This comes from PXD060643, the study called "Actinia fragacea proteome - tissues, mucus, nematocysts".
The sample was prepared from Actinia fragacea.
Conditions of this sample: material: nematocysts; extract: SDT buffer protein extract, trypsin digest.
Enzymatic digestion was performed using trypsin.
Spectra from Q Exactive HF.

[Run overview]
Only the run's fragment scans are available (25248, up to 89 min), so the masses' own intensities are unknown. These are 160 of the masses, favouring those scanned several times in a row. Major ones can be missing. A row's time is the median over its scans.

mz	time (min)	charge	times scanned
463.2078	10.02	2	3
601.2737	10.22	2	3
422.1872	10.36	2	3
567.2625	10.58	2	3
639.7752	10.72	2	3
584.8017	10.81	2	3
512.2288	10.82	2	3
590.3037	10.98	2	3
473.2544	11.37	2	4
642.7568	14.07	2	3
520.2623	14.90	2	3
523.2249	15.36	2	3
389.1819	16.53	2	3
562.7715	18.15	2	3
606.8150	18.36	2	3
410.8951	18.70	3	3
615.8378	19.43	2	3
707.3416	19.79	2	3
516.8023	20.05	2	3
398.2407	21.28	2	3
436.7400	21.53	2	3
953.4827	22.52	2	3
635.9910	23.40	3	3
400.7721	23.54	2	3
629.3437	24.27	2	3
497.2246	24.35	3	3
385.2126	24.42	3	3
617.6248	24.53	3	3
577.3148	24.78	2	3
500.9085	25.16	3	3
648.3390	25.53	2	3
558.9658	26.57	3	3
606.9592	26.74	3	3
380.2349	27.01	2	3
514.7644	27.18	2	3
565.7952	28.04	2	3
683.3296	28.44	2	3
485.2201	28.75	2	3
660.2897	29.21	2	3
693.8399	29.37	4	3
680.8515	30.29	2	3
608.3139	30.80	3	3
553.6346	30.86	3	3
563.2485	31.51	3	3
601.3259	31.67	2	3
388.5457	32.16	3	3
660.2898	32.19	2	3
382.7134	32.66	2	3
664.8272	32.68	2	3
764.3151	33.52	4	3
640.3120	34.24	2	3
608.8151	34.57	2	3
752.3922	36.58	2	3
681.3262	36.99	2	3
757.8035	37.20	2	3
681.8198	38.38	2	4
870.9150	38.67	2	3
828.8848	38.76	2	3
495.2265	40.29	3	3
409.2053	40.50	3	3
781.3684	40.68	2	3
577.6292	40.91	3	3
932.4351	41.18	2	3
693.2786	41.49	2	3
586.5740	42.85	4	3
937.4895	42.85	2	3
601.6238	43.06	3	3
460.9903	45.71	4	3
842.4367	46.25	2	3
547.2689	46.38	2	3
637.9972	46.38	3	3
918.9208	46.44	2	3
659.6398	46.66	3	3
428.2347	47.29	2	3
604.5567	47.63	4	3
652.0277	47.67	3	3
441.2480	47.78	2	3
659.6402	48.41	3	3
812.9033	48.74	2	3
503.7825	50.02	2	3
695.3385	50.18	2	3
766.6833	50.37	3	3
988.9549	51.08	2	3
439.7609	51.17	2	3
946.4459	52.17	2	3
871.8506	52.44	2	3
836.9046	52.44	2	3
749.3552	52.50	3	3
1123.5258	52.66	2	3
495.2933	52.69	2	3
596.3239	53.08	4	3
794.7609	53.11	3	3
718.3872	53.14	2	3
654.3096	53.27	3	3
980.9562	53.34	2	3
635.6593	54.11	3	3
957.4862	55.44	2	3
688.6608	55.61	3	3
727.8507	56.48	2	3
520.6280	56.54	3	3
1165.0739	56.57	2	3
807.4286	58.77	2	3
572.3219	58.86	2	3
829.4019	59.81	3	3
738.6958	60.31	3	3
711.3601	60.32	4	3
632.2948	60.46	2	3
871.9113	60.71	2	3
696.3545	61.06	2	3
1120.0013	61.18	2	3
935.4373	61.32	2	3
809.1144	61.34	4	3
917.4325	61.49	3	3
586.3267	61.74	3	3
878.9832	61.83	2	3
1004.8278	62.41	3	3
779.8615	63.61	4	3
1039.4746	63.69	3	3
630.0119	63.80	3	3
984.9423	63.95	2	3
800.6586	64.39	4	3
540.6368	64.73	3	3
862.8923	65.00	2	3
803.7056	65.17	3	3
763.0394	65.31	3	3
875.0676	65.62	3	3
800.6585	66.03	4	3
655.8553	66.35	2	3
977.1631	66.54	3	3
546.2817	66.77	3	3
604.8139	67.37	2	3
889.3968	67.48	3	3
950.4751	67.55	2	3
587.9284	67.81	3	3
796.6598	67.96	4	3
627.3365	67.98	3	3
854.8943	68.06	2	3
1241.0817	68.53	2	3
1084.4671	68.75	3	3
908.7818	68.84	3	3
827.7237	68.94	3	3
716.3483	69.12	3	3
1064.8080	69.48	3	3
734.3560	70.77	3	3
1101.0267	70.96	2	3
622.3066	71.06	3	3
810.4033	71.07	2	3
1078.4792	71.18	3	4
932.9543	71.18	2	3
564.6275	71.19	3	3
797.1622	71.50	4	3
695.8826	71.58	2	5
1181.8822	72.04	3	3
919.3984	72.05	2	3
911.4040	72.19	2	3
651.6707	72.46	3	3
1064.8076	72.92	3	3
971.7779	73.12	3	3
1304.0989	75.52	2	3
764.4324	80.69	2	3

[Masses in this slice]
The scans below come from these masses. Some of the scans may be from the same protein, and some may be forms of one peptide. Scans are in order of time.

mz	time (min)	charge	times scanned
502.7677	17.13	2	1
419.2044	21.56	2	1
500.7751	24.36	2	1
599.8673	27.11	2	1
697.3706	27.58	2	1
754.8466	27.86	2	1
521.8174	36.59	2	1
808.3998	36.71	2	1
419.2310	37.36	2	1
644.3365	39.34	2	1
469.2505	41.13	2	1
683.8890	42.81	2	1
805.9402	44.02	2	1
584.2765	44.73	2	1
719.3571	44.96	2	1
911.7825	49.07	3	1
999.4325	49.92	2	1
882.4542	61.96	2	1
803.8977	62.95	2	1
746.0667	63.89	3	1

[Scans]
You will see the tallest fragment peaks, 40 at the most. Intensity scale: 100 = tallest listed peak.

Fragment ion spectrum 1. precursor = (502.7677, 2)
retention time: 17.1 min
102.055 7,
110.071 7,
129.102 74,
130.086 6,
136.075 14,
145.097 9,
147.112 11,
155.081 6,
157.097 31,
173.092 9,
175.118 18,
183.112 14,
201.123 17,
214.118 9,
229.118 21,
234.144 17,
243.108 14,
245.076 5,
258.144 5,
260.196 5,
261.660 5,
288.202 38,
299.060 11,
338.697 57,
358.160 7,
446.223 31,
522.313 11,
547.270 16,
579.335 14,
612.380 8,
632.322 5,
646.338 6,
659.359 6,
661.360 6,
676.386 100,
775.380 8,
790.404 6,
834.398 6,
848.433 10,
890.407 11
Best match: GVGDPGPHLR
P(correct): 99%
Alternatives: none
Protein: Late histone H1-like (LOC116294630, A0A6P8HP23, Actinia tenebrosa)
Ion assignments: y1 at 175.118, y2 at 288.202, y4 at 522.313, y5 at 579.335, y6 at 676.386, y6++ at 338.697, y8 at 848.433, b2 at 157.097, b3 at 214.118, y6-NH3 at 659.359, a2 at 129.102, int. PG at 155.081, H immonium at 110.071

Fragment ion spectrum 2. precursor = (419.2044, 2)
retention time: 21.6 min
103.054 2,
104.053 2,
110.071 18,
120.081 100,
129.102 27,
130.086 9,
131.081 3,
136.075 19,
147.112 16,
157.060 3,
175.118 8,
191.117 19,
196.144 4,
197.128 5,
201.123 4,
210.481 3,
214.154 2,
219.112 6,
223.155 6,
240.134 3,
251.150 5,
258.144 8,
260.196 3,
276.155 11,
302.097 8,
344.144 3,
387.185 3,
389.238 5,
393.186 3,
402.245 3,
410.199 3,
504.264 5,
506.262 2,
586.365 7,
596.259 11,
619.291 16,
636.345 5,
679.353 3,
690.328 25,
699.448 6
Best match: FADDIEK
P(correct): 99%
Alternatives: none
Protein: Aspartate--tRNA ligase, cytoplasmic (LOC116299569, A0A6P8IAA1, Actinia tenebrosa)
Ion assignments: y1 at 147.112, y2 at 276.155, y3 at 389.238, y4 at 504.264, y5 at 619.291, y6 at 690.328, b2 at 219.112, y1-H2O at 129.102, y1-NH3 at 130.086, y2-H2O at 258.144, a2 at 191.117, parent-H2O++ at 410.199, int. ADD at 302.097, int. DDI at 344.144, F immonium at 120.081

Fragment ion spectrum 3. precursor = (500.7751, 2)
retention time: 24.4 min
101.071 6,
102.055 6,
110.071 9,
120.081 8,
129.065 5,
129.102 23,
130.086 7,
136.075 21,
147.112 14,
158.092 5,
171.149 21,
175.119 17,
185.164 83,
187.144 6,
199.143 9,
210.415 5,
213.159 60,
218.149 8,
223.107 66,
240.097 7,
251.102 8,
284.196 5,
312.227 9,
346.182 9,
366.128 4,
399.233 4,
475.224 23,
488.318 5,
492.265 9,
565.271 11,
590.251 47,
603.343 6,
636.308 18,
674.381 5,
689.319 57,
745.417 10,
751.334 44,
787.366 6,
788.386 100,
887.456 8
Best match: LVVVDENGR
P(correct): 99%
Alternatives: none
Protein: Nucleoredoxin-like protein 2 (LOC116300290, A0A6P8IE83, Actinia tenebrosa)
Ion assignments: y1 at 175.119, y3 at 346.182, y4 at 475.224, y5 at 590.251, y6 at 689.319, y7 at 788.386, y8 at 887.456, b2 at 213.159, b3 at 312.227, y1-NH3 at 158.092, a2 at 185.164, parent-NH3++ at 492.265, int. VV-CO at 171.149, int. VV at 199.143, E immonium at 102.055

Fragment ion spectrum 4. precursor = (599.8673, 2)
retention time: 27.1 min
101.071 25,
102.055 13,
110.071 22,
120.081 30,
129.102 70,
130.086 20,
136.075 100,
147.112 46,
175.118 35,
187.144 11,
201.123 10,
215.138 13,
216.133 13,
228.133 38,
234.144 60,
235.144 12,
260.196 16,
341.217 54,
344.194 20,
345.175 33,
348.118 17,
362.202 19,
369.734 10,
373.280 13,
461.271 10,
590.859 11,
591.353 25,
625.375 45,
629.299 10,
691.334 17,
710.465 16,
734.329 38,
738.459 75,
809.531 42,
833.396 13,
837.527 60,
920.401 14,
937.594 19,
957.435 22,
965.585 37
Best match: RGVAAGLLVQSK
P(correct): 90%
Alternatives: none
Protein: Late histone H1-like (LOC116294630, A0A6P8HP23, Actinia tenebrosa)
Ion assignments: y1 at 147.112, y2 at 234.144, y3 at 362.202, y4 at 461.271, b7 at 625.375, b8 at 738.459, b8++ at 369.734, b9 at 837.527, b10 at 965.585, y1-H2O at 129.102, y1-NH3 at 130.086, y2-H2O at 216.133, y3-H2O at 344.194, y3-NH3 at 345.175, a8 at 710.465, a9 at 809.531, a10 at 937.594, parent-H2O++ at 590.859, parent-NH3++ at 591.353, int. VQ at 228.133, int. LVQ at 341.217, Q immonium at 101.071

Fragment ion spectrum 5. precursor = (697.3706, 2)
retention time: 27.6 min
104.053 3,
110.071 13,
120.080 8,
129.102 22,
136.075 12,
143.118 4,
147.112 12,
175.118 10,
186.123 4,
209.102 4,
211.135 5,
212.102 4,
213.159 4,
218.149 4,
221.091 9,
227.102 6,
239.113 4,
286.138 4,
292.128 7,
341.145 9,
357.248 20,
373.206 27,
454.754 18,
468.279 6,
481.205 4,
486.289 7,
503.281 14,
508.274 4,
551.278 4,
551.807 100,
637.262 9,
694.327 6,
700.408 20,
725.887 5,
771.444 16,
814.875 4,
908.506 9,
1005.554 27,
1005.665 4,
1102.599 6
Best match: YGAPPHAGGGIGLAR
P(correct): 99%
Alternatives: none
Protein: Aspartate--tRNA ligase, cytoplasmic (LOC116299569, A0A6P8IAA1, Actinia tenebrosa)
Ion assignments: y1 at 175.118, y8 at 700.408, y9 at 771.444, y10 at 908.506, y10++ at 454.754, y11 at 1005.554, y11++ at 503.281, y12 at 1102.599, y12++ at 551.807, b2 at 221.091, b3 at 292.128, b7 at 694.327, int. HA at 209.102, H immonium at 110.071, Y immonium at 136.075

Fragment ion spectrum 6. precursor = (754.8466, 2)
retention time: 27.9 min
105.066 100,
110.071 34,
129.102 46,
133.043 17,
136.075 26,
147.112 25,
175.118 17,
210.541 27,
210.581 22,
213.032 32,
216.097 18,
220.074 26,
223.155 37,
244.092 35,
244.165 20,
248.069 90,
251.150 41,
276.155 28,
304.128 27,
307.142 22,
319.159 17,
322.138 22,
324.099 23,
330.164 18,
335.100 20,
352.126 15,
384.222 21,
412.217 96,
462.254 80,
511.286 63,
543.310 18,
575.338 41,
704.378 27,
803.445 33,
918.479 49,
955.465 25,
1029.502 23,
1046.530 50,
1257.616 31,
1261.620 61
Best match: SC[Carbamidomethyl]SQQDVEISVEK
P(correct): 99%
Alternatives: none
Protein: Aspartate--tRNA ligase, cytoplasmic (LOC116299569, A0A6P8IAA1, Actinia tenebrosa)
Ion assignments: y1 at 147.112, y2 at 276.155, y4 at 462.254, y5 at 575.338, y6 at 704.378, y7 at 803.445, y8 at 918.479, y9 at 1046.530, y11 at 1261.620, b2 at 248.069, b3 at 335.100, y1-H2O at 129.102, y9-NH3 at 1029.502, a2 at 220.074, int. EIS at 330.164, C(cam) immonium at 133.043

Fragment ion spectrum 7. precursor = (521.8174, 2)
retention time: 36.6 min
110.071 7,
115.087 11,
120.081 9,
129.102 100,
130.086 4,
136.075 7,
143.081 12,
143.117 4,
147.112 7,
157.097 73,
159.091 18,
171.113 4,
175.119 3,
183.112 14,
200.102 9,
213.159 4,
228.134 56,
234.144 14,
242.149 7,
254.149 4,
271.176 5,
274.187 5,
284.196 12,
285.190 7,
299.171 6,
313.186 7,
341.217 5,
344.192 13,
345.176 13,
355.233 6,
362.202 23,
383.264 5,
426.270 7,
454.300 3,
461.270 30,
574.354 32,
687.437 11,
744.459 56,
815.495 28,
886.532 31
Against scan 4, this peptide measures about 156.10 Da lighter. Recurring here: scan 4's y1, y2, y3 and y4.
Best match: GVAAGLLVQSK
P(correct): 99%
Alternatives: none
Protein: Late histone H1-like (LOC116294630, A0A6P8HP23, Actinia tenebrosa)
Ion assignments: y1 at 147.112, y2 at 234.144, y3 at 362.202, y4 at 461.270, y5 at 574.354, y6 at 687.437, y7 at 744.459, y8 at 815.495, y9 at 886.532, b2 at 157.097, b3 at 228.134, b4 at 299.171, y1-NH3 at 130.086, y3-H2O at 344.192, y3-NH3 at 345.176, a2 at 129.102, a4 at 271.176, int. AA-CO at 115.087, int. AA at 143.081, int. VA-CO at 143.117, int. VA at 171.113, int. AAG at 200.102, int. LV at 213.159, int. VAA at 242.149, int. GLL at 284.196, int. AAGL at 313.186, int. LVQ at 341.217, int. AGLL at 355.233, int. GLLV at 383.264, int. LLVQ at 454.300

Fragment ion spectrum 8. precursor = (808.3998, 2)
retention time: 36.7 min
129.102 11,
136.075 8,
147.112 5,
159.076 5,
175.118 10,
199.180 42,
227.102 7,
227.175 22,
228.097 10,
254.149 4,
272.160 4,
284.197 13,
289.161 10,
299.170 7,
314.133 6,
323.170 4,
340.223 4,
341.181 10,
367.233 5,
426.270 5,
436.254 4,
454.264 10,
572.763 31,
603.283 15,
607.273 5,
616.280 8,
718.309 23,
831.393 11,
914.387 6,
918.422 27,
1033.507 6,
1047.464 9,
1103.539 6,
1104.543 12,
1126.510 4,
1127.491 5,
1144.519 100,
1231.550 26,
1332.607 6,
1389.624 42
Best match: ILGTSPESIDNAENR
P(correct): 99%
Alternatives: none
Protein: CAD protein-like isoform X1 (LOC116308028, A0A6P8J8Y9, Actinia tenebrosa)
Ion assignments: y1 at 175.118, y2 at 289.161, y5 at 603.283, y6 at 718.309, y7 at 831.393, y8 at 918.422, y9 at 1047.464, y10 at 1144.519, y10++ at 572.763, y11 at 1231.550, y11++ at 616.280, y12 at 1332.607, y13 at 1389.624, b2 at 227.175, b3 at 284.197, y10-H2O at 1126.510, y10-NH3 at 1127.491, y11-H2O++ at 607.273, b4-H2O at 367.233, b5-H2O at 454.264, a2 at 199.180, int. GT at 159.076, int. PE at 227.102, int. LGT-H2O at 254.149, int. LGT at 272.160, int. SPE at 314.133

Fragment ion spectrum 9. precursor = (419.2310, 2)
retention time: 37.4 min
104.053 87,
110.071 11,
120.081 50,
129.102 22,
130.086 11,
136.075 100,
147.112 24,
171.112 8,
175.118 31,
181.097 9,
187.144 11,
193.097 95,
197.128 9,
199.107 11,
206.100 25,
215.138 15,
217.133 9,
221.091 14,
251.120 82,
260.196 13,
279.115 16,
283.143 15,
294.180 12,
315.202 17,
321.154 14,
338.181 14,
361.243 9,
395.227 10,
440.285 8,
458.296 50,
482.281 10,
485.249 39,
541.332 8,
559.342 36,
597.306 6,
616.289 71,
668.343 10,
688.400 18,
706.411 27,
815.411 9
Best match: MFTPTLK
P(correct): 99%
Alternatives: none
Protein: Nucleoredoxin-like protein 2 (LOC116300290, A0A6P8IE83, Actinia tenebrosa)
Ion assignments: y1 at 147.112, y2 at 260.196, y3 at 361.243, y4 at 458.296, y5 at 559.342, y6 at 706.411, b2 at 279.115, y1-H2O at 129.102, y1-NH3 at 130.086, y4-H2O at 440.285, y5-H2O at 541.332, y6-H2O at 688.400, a2 at 251.120, int. TP-CO at 171.112, int. TP-H2O at 181.097, int. TL-CO at 187.144, int. TL-H2O at 197.128, int. TP at 199.107, int. TL at 215.138, M immonium at 104.053, F immonium at 120.081

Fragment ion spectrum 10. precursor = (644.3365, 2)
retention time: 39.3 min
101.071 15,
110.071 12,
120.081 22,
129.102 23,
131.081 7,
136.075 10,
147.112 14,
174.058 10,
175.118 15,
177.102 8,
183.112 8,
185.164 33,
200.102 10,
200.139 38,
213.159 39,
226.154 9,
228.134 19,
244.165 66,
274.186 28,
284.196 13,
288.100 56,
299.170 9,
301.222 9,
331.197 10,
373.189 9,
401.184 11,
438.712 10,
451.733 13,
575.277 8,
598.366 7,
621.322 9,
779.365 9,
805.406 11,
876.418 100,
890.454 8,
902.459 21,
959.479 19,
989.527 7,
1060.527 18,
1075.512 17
Best match: VLAQPGFGEDVR
P(correct): 99%
Alternatives: none
Protein: CAD protein-like isoform X1 (LOC116308028, A0A6P8J8Y9, Actinia tenebrosa)
Ion assignments: y1 at 175.118, y2 at 274.186, y5 at 575.277, y7 at 779.365, y8 at 876.418, y8++ at 438.712, y10 at 1075.512, b2 at 213.159, b3 at 284.196, a2 at 185.164, Q immonium at 101.071, F immonium at 120.081

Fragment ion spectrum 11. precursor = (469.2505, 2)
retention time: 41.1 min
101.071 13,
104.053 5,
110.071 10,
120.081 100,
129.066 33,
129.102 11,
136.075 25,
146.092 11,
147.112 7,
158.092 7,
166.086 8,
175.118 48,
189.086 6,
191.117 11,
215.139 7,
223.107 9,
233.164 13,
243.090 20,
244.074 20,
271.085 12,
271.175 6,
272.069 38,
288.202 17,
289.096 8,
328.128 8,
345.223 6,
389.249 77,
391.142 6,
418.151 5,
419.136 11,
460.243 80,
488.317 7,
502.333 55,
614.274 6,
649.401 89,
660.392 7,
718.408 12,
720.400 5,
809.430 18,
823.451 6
Best match: QC[Carbamidomethyl]FITLR
P(correct): 99%
Alternatives: none
Protein: Aspartate--tRNA ligase, cytoplasmic (LOC116299569, A0A6P8IAA1, Actinia tenebrosa)
Ion assignments: y1 at 175.118, y2 at 288.202, y3 at 389.249, y4 at 502.333, y5 at 649.401, y6 at 809.430, b2 at 289.096, y1-NH3 at 158.092, y2-NH3 at 271.175, b2-H2O at 271.085, b2-NH3 at 272.069, b3-H2O at 418.151, b3-NH3 at 419.136, a1 at 101.071, parent-H2O++ at 460.243, int. IT at 215.139, F immonium at 120.081

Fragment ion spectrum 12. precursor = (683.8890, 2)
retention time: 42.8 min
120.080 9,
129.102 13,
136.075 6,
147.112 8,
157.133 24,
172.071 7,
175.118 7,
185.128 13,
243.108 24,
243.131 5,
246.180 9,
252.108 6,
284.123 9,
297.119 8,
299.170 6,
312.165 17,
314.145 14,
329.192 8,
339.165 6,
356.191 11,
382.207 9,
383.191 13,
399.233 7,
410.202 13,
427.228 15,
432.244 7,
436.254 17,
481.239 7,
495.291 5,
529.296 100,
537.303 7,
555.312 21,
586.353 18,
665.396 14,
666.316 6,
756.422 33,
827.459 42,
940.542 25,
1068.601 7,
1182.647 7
Best match: AINGALAAGVPGEVK
P(correct): 99%
Alternatives: none
Protein: Glutathione hydrolase 1 proenzyme-like (LOC116304789, A0A6P8ITA0, Actinia tenebrosa)
Ion assignments: y1 at 147.112, y2 at 246.180, y4 at 432.244, y5 at 529.296, y8 at 756.422, y9 at 827.459, y10 at 940.542, y12 at 1068.601, y13 at 1182.647, b2 at 185.128, b3 at 299.170, b4 at 356.191, b5 at 427.228, y1-H2O at 129.102, b4-NH3 at 339.165, b5-NH3 at 410.202, a2 at 157.133, a5 at 399.233, int. NG at 172.071, int. NGA at 243.108, int. PGE at 284.123, int. VPGE at 383.191

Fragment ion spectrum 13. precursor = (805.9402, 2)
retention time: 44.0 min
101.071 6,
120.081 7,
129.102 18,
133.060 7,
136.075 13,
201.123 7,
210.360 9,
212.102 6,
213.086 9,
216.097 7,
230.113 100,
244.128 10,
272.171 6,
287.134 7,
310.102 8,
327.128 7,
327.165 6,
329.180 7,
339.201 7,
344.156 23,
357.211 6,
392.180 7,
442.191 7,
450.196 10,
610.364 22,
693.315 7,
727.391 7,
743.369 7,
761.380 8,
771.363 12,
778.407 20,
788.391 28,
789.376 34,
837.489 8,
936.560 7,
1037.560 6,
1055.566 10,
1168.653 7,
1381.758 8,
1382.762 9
Best match: ALKEEGVQTVLVNPN
P(correct): 90%
Alternatives: none
Protein: CAD protein-like isoform X1 (LOC116308028, A0A6P8J8Y9, Actinia tenebrosa)
Ion assignments: y1 at 133.060, y2 at 230.113, y3 at 344.156, b7 at 727.391, b10 at 1055.566, b11 at 1168.653, b13 at 1381.758, y2-H2O at 212.102, y2-NH3 at 213.086, y3-NH3 at 327.128, b10-H2O at 1037.560, int. VQT at 329.180, Q immonium at 101.071, b13 isotope at 1382.762

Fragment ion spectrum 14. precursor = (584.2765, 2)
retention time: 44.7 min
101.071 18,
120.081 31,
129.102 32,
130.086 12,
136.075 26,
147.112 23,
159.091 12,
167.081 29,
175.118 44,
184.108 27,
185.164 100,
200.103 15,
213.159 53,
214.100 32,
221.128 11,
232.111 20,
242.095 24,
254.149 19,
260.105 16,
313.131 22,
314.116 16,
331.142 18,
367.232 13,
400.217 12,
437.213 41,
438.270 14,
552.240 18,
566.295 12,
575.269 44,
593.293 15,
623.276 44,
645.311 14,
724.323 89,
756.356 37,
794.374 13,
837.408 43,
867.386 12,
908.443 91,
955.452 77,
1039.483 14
Best match: QMALTADFDR
P(correct): 99%
Alternatives: none
Protein: Aspartate--tRNA ligase, cytoplasmic (LOC116299569, A0A6P8IAA1, Actinia tenebrosa)
Ion assignments: y1 at 175.118, y3 at 437.213, y4 at 552.240, y5 at 623.276, y6 at 724.323, y7 at 837.408, y8 at 908.443, y9 at 1039.483, b2 at 260.105, b3 at 331.142, b2-H2O at 242.095, b3-H2O at 313.131, b3-NH3 at 314.116, a1 at 101.071, a2 at 232.111, parent-H2O++ at 575.269, F immonium at 120.081

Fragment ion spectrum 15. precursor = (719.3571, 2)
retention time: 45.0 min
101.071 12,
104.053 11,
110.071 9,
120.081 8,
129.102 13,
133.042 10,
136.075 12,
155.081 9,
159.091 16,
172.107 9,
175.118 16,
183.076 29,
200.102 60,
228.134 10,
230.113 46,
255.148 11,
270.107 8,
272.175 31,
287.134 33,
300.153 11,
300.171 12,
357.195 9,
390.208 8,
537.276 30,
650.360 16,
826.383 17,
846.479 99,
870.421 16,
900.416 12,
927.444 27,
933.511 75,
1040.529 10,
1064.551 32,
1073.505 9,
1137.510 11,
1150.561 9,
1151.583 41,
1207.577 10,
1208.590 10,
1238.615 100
Best match: AQSSMSPVIFTNR
P(correct): 90%
Alternatives: none
Protein: Glutathione hydrolase 1 proenzyme-like (LOC116304789, A0A6P8ITA0, Actinia tenebrosa)
Ion assignments: y1 at 175.118, y3 at 390.208, y4 at 537.276, y5 at 650.360, y7 at 846.479, y8 at 933.511, y9 at 1064.551, y10 at 1151.583, y11 at 1238.615, b2 at 200.102, b3 at 287.134, b2-NH3 at 183.076, b3-NH3 at 270.107, a2 at 172.107, Q immonium at 101.071, M immonium at 104.053, F immonium at 120.081

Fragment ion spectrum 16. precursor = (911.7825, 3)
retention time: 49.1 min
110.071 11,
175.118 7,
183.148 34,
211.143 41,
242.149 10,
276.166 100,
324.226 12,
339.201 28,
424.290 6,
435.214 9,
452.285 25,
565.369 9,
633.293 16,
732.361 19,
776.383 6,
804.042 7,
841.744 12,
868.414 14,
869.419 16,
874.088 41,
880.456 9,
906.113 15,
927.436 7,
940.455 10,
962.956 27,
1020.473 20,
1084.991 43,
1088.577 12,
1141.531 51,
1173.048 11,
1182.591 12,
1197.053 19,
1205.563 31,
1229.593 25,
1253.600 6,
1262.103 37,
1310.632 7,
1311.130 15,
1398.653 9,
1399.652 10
Best match: LPLQIEDASRPDTDELAHVNQDTR
P(correct): 99%
Alternatives: none
Protein: Aspartate--tRNA ligase, cytoplasmic (LOC116299569, A0A6P8IAA1, Actinia tenebrosa)
Ion assignments: y1 at 175.118, y2 at 276.166, y5 at 633.293, y6 at 732.361, y7 at 869.419, y7++ at 435.214, y8 at 940.455, y10 at 1182.591, y12 at 1398.653, y16++ at 927.436, y17++ at 962.956, y18++ at 1020.473, y19++ at 1084.991, y20++ at 1141.531, y21++ at 1205.563, y21+++ at 804.042, y22++ at 1262.103, y22+++ at 841.744, y23++ at 1310.632, y23+++ at 874.088, b2 at 211.143, b3 at 324.226, b4 at 452.285, b5 at 565.369, b14++ at 776.383, b22++ at 1229.593, y21-NH3++ at 1197.053, y22-NH3++ at 1253.600, a2 at 183.148, a4 at 424.290, parent-NH3+++ at 906.113, int. LQ at 242.149, int. PLQ at 339.201, H immonium at 110.071, y23++ isotope at 1311.130, y12 isotope at 1399.652

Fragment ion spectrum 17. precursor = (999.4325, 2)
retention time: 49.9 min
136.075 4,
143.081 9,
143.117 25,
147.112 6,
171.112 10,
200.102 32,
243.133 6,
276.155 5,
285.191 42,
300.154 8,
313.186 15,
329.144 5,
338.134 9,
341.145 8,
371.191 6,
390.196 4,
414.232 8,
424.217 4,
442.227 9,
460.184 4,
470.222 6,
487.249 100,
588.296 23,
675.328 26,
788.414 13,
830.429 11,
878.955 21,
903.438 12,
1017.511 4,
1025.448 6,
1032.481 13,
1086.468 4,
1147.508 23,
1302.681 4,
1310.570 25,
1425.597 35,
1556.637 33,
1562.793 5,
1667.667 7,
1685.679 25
Best match: AAGIEMDYDEDLSTPNEK
P(correct): 99%
Alternatives: none
Protein: Aspartate--tRNA ligase, cytoplasmic (LOC116299569, A0A6P8IAA1, Actinia tenebrosa)
Ion assignments: y1 at 147.112, y2 at 276.155, y3 at 390.196, y4 at 487.249, y5 at 588.296, y6 at 675.328, y7 at 788.414, y8 at 903.438, y9 at 1032.481, y10 at 1147.508, y11 at 1310.570, y12 at 1425.597, y13 at 1556.637, y14 at 1685.679, b2 at 143.081, b3 at 200.102, b4 at 313.186, b5 at 442.227, y4-NH3 at 470.222, y14-H2O at 1667.667, b5-H2O at 424.217, a4 at 285.191, a5 at 414.232, int. GI-CO at 143.117, int. GI at 171.112, int. IE at 243.133, int. GIE at 300.154, int. PNE at 341.145, int. AGIE at 371.191, Y immonium at 136.075

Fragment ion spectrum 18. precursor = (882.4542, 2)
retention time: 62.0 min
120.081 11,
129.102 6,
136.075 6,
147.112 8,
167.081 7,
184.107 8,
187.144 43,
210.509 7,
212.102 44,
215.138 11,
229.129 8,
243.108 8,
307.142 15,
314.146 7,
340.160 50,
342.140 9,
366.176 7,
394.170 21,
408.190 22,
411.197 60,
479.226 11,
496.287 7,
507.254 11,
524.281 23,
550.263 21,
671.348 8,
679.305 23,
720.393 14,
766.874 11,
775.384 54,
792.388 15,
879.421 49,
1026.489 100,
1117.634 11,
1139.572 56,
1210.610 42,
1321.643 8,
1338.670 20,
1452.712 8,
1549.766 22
Best match: TIPNQAIFSIEAATC[Carbamidomethyl]K
P(correct): 99%
Alternatives: none
Protein: Aspartate--tRNA ligase, cytoplasmic (LOC116299569, A0A6P8IAA1, Actinia tenebrosa)
Ion assignments: y1 at 147.112, y2 at 307.142, y3 at 408.190, y4 at 479.226, y5 at 550.263, y6 at 679.305, y7 at 792.388, y8 at 879.421, y9 at 1026.489, y10 at 1139.572, y11 at 1210.610, y12 at 1338.670, y13 at 1452.712, y14 at 1549.766, y14++ at 775.384, b2 at 215.138, y1-H2O at 129.102, y12-NH3 at 1321.643, y14-NH3++ at 766.874, a2 at 187.144, int. PN-CO at 184.107, int. PN at 212.102, int. NQ at 243.108, int. NQA at 314.146, int. PNQ at 340.160, int. PNQA at 411.197, int. PNQAI at 524.281, int. PNQAIF at 671.348, F immonium at 120.081

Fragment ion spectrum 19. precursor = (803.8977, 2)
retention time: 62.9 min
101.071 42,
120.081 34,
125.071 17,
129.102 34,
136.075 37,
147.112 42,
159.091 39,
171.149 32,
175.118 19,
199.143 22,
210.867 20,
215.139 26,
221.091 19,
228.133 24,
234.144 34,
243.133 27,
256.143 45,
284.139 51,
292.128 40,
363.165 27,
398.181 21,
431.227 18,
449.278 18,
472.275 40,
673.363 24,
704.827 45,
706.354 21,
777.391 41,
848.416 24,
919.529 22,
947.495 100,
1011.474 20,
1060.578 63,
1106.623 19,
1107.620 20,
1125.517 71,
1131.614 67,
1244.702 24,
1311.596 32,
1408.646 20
Best match: VVPWNYDFNPEVK
P(correct): 99%
Alternatives: none
Protein: CAD protein-like isoform X1 (LOC116308028, A0A6P8J8Y9, Actinia tenebrosa)
Ion assignments: y1 at 147.112, y4 at 472.275, y7 at 848.416, y8 at 1011.474, y9 at 1125.517, y10 at 1311.596, y11 at 1408.646, y11++ at 704.827, b2 at 199.143, y1-H2O at 129.102, a2 at 171.149, int. PWN at 398.181, F immonium at 120.081, Y immonium at 136.075, W immonium at 159.091

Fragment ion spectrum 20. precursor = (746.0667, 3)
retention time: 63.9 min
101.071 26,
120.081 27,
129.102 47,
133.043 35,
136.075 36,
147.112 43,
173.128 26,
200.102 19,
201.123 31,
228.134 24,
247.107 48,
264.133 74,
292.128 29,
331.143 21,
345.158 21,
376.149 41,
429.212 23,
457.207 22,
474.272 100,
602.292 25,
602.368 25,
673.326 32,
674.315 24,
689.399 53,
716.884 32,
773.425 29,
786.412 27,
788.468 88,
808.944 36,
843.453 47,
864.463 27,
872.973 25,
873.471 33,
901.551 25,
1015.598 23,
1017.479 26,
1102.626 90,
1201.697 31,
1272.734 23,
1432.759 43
Best match: QYTVQAIC[Carbamidomethyl]AVSNIVSKPMVK
P(correct): 99%
Alternatives: none
Protein: Aspartate--tRNA ligase, cytoplasmic (LOC116299569, A0A6P8IAA1, Actinia tenebrosa)
Ion assignments: y1 at 147.112, y4 at 474.272, y5 at 602.368, y6 at 689.399, y7 at 788.468, y8 at 901.551, y9 at 1015.598, y10 at 1102.626, y11 at 1201.697, y12 at 1272.734, y13 at 1432.759, y13++ at 716.884, y14++ at 773.425, y15++ at 808.944, y16++ at 872.973, b2 at 292.128, y1-H2O at 129.102, y16-NH3++ at 864.463, b3-NH3 at 376.149, b5-H2O at 602.292, b6-H2O at 673.326, b6-NH3 at 674.315, b7-H2O at 786.412, b9-H2O at 1017.479, a1 at 101.071, a2 at 264.133, int. TV-CO at 173.128, int. QA at 200.102, int. TV at 201.123, int. VQ at 228.134, int. C[Carbamidomethyl]AV at 331.143, int. AIC[Carbamidomethyl] at 345.158, C(cam) immonium at 133.043, Y immonium at 136.075, y16++ isotope at 873.471

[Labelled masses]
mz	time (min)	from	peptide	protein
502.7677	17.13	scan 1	GVGDPGPHLR	Late histone H1-like (A0A6P8HP23)
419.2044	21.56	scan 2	FADDIEK	Aspartate--tRNA ligase, cytoplasmic (A0A6P8IAA1)
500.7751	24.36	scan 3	LVVVDENGR	Nucleoredoxin-like protein 2 (A0A6P8IE83)
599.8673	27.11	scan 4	RGVAAGLLVQSK	Late histone H1-like (A0A6P8HP23)
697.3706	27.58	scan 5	YGAPPHAGGGIGLAR	Aspartate--tRNA ligase, cytoplasmic (A0A6P8IAA1)
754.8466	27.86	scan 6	SC[Carbamidomethyl]SQQDVEISVEK	Aspartate--tRNA ligase, cytoplasmic (A0A6P8IAA1)
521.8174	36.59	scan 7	GVAAGLLVQSK	Late histone H1-like (A0A6P8HP23)
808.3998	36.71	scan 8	ILGTSPESIDNAENR	CAD protein-like isoform X1 (A0A6P8J8Y9)
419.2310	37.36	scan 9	MFTPTLK	Nucleoredoxin-like protein 2 (A0A6P8IE83)
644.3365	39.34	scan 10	VLAQPGFGEDVR	CAD protein-like isoform X1 (A0A6P8J8Y9)
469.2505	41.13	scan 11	QC[Carbamidomethyl]FITLR	Aspartate--tRNA ligase, cytoplasmic (A0A6P8IAA1)
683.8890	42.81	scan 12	AINGALAAGVPGEVK	Glutathione hydrolase 1 proenzyme-like (A0A6P8ITA0)
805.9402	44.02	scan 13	ALKEEGVQTVLVNPN	CAD protein-like isoform X1 (A0A6P8J8Y9)
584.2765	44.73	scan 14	QMALTADFDR	Aspartate--tRNA ligase, cytoplasmic (A0A6P8IAA1)
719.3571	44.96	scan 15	AQSSMSPVIFTNR	Glutathione hydrolase 1 proenzyme-like (A0A6P8ITA0)
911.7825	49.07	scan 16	LPLQIEDASRPDTDELAHVNQDTR	Aspartate--tRNA ligase, cytoplasmic (A0A6P8IAA1)
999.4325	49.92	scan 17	AAGIEMDYDEDLSTPNEK	Aspartate--tRNA ligase, cytoplasmic (A0A6P8IAA1)
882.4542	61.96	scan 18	TIPNQAIFSIEAATC[Carbamidomethyl]K	Aspartate--tRNA ligase, cytoplasmic (A0A6P8IAA1)
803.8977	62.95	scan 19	VVPWNYDFNPEVK	CAD protein-like isoform X1 (A0A6P8J8Y9)
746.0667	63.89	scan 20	QYTVQAIC[Carbamidomethyl]AVSNIVSKPMVK	Aspartate--tRNA ligase, cytoplasmic (A0A6P8IAA1)

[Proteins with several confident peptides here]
- Scans 1, 4 and 7: 3 peptides of Late histone H1-like (LOC116294630, A0A6P8HP23, Actinia tenebrosa). These scans cover residues 93-102 and 107-118 of its 223 residues.
- Scans 2, 5, 6, 11, 14, 16, 17, 18 and 20: 9 peptides of Aspartate--tRNA ligase, cytoplasmic (LOC116299569, A0A6P8IAA1, Actinia tenebrosa). These scans cover residues 153-159, 162-181, 207-219, 230-253, 263-278, 329-338, 395-401, 431-448 and 535-549 of its 575 residues.
- Scans 3 and 9: 2 peptides of Nucleoredoxin-like protein 2 (LOC116300290, A0A6P8IE83, Actinia tenebrosa). These scans cover residues 42-48 and 112-120 of its 148 residues.
- Scans 8, 10, 13 and 19: 4 peptides of CAD protein-like isoform X1 (LOC116308028, A0A6P8J8Y9, Actinia tenebrosa). These scans cover residues 224-236, 448-462, 1079-1093 and 1876-1887 of its 2287 residues.
- Scans 12 and 15: 2 peptides of Glutathione hydrolase 1 proenzyme-like (LOC116304789, A0A6P8ITA0, Actinia tenebrosa). These scans cover residues 140-154 and 463-475 of its 586 residues.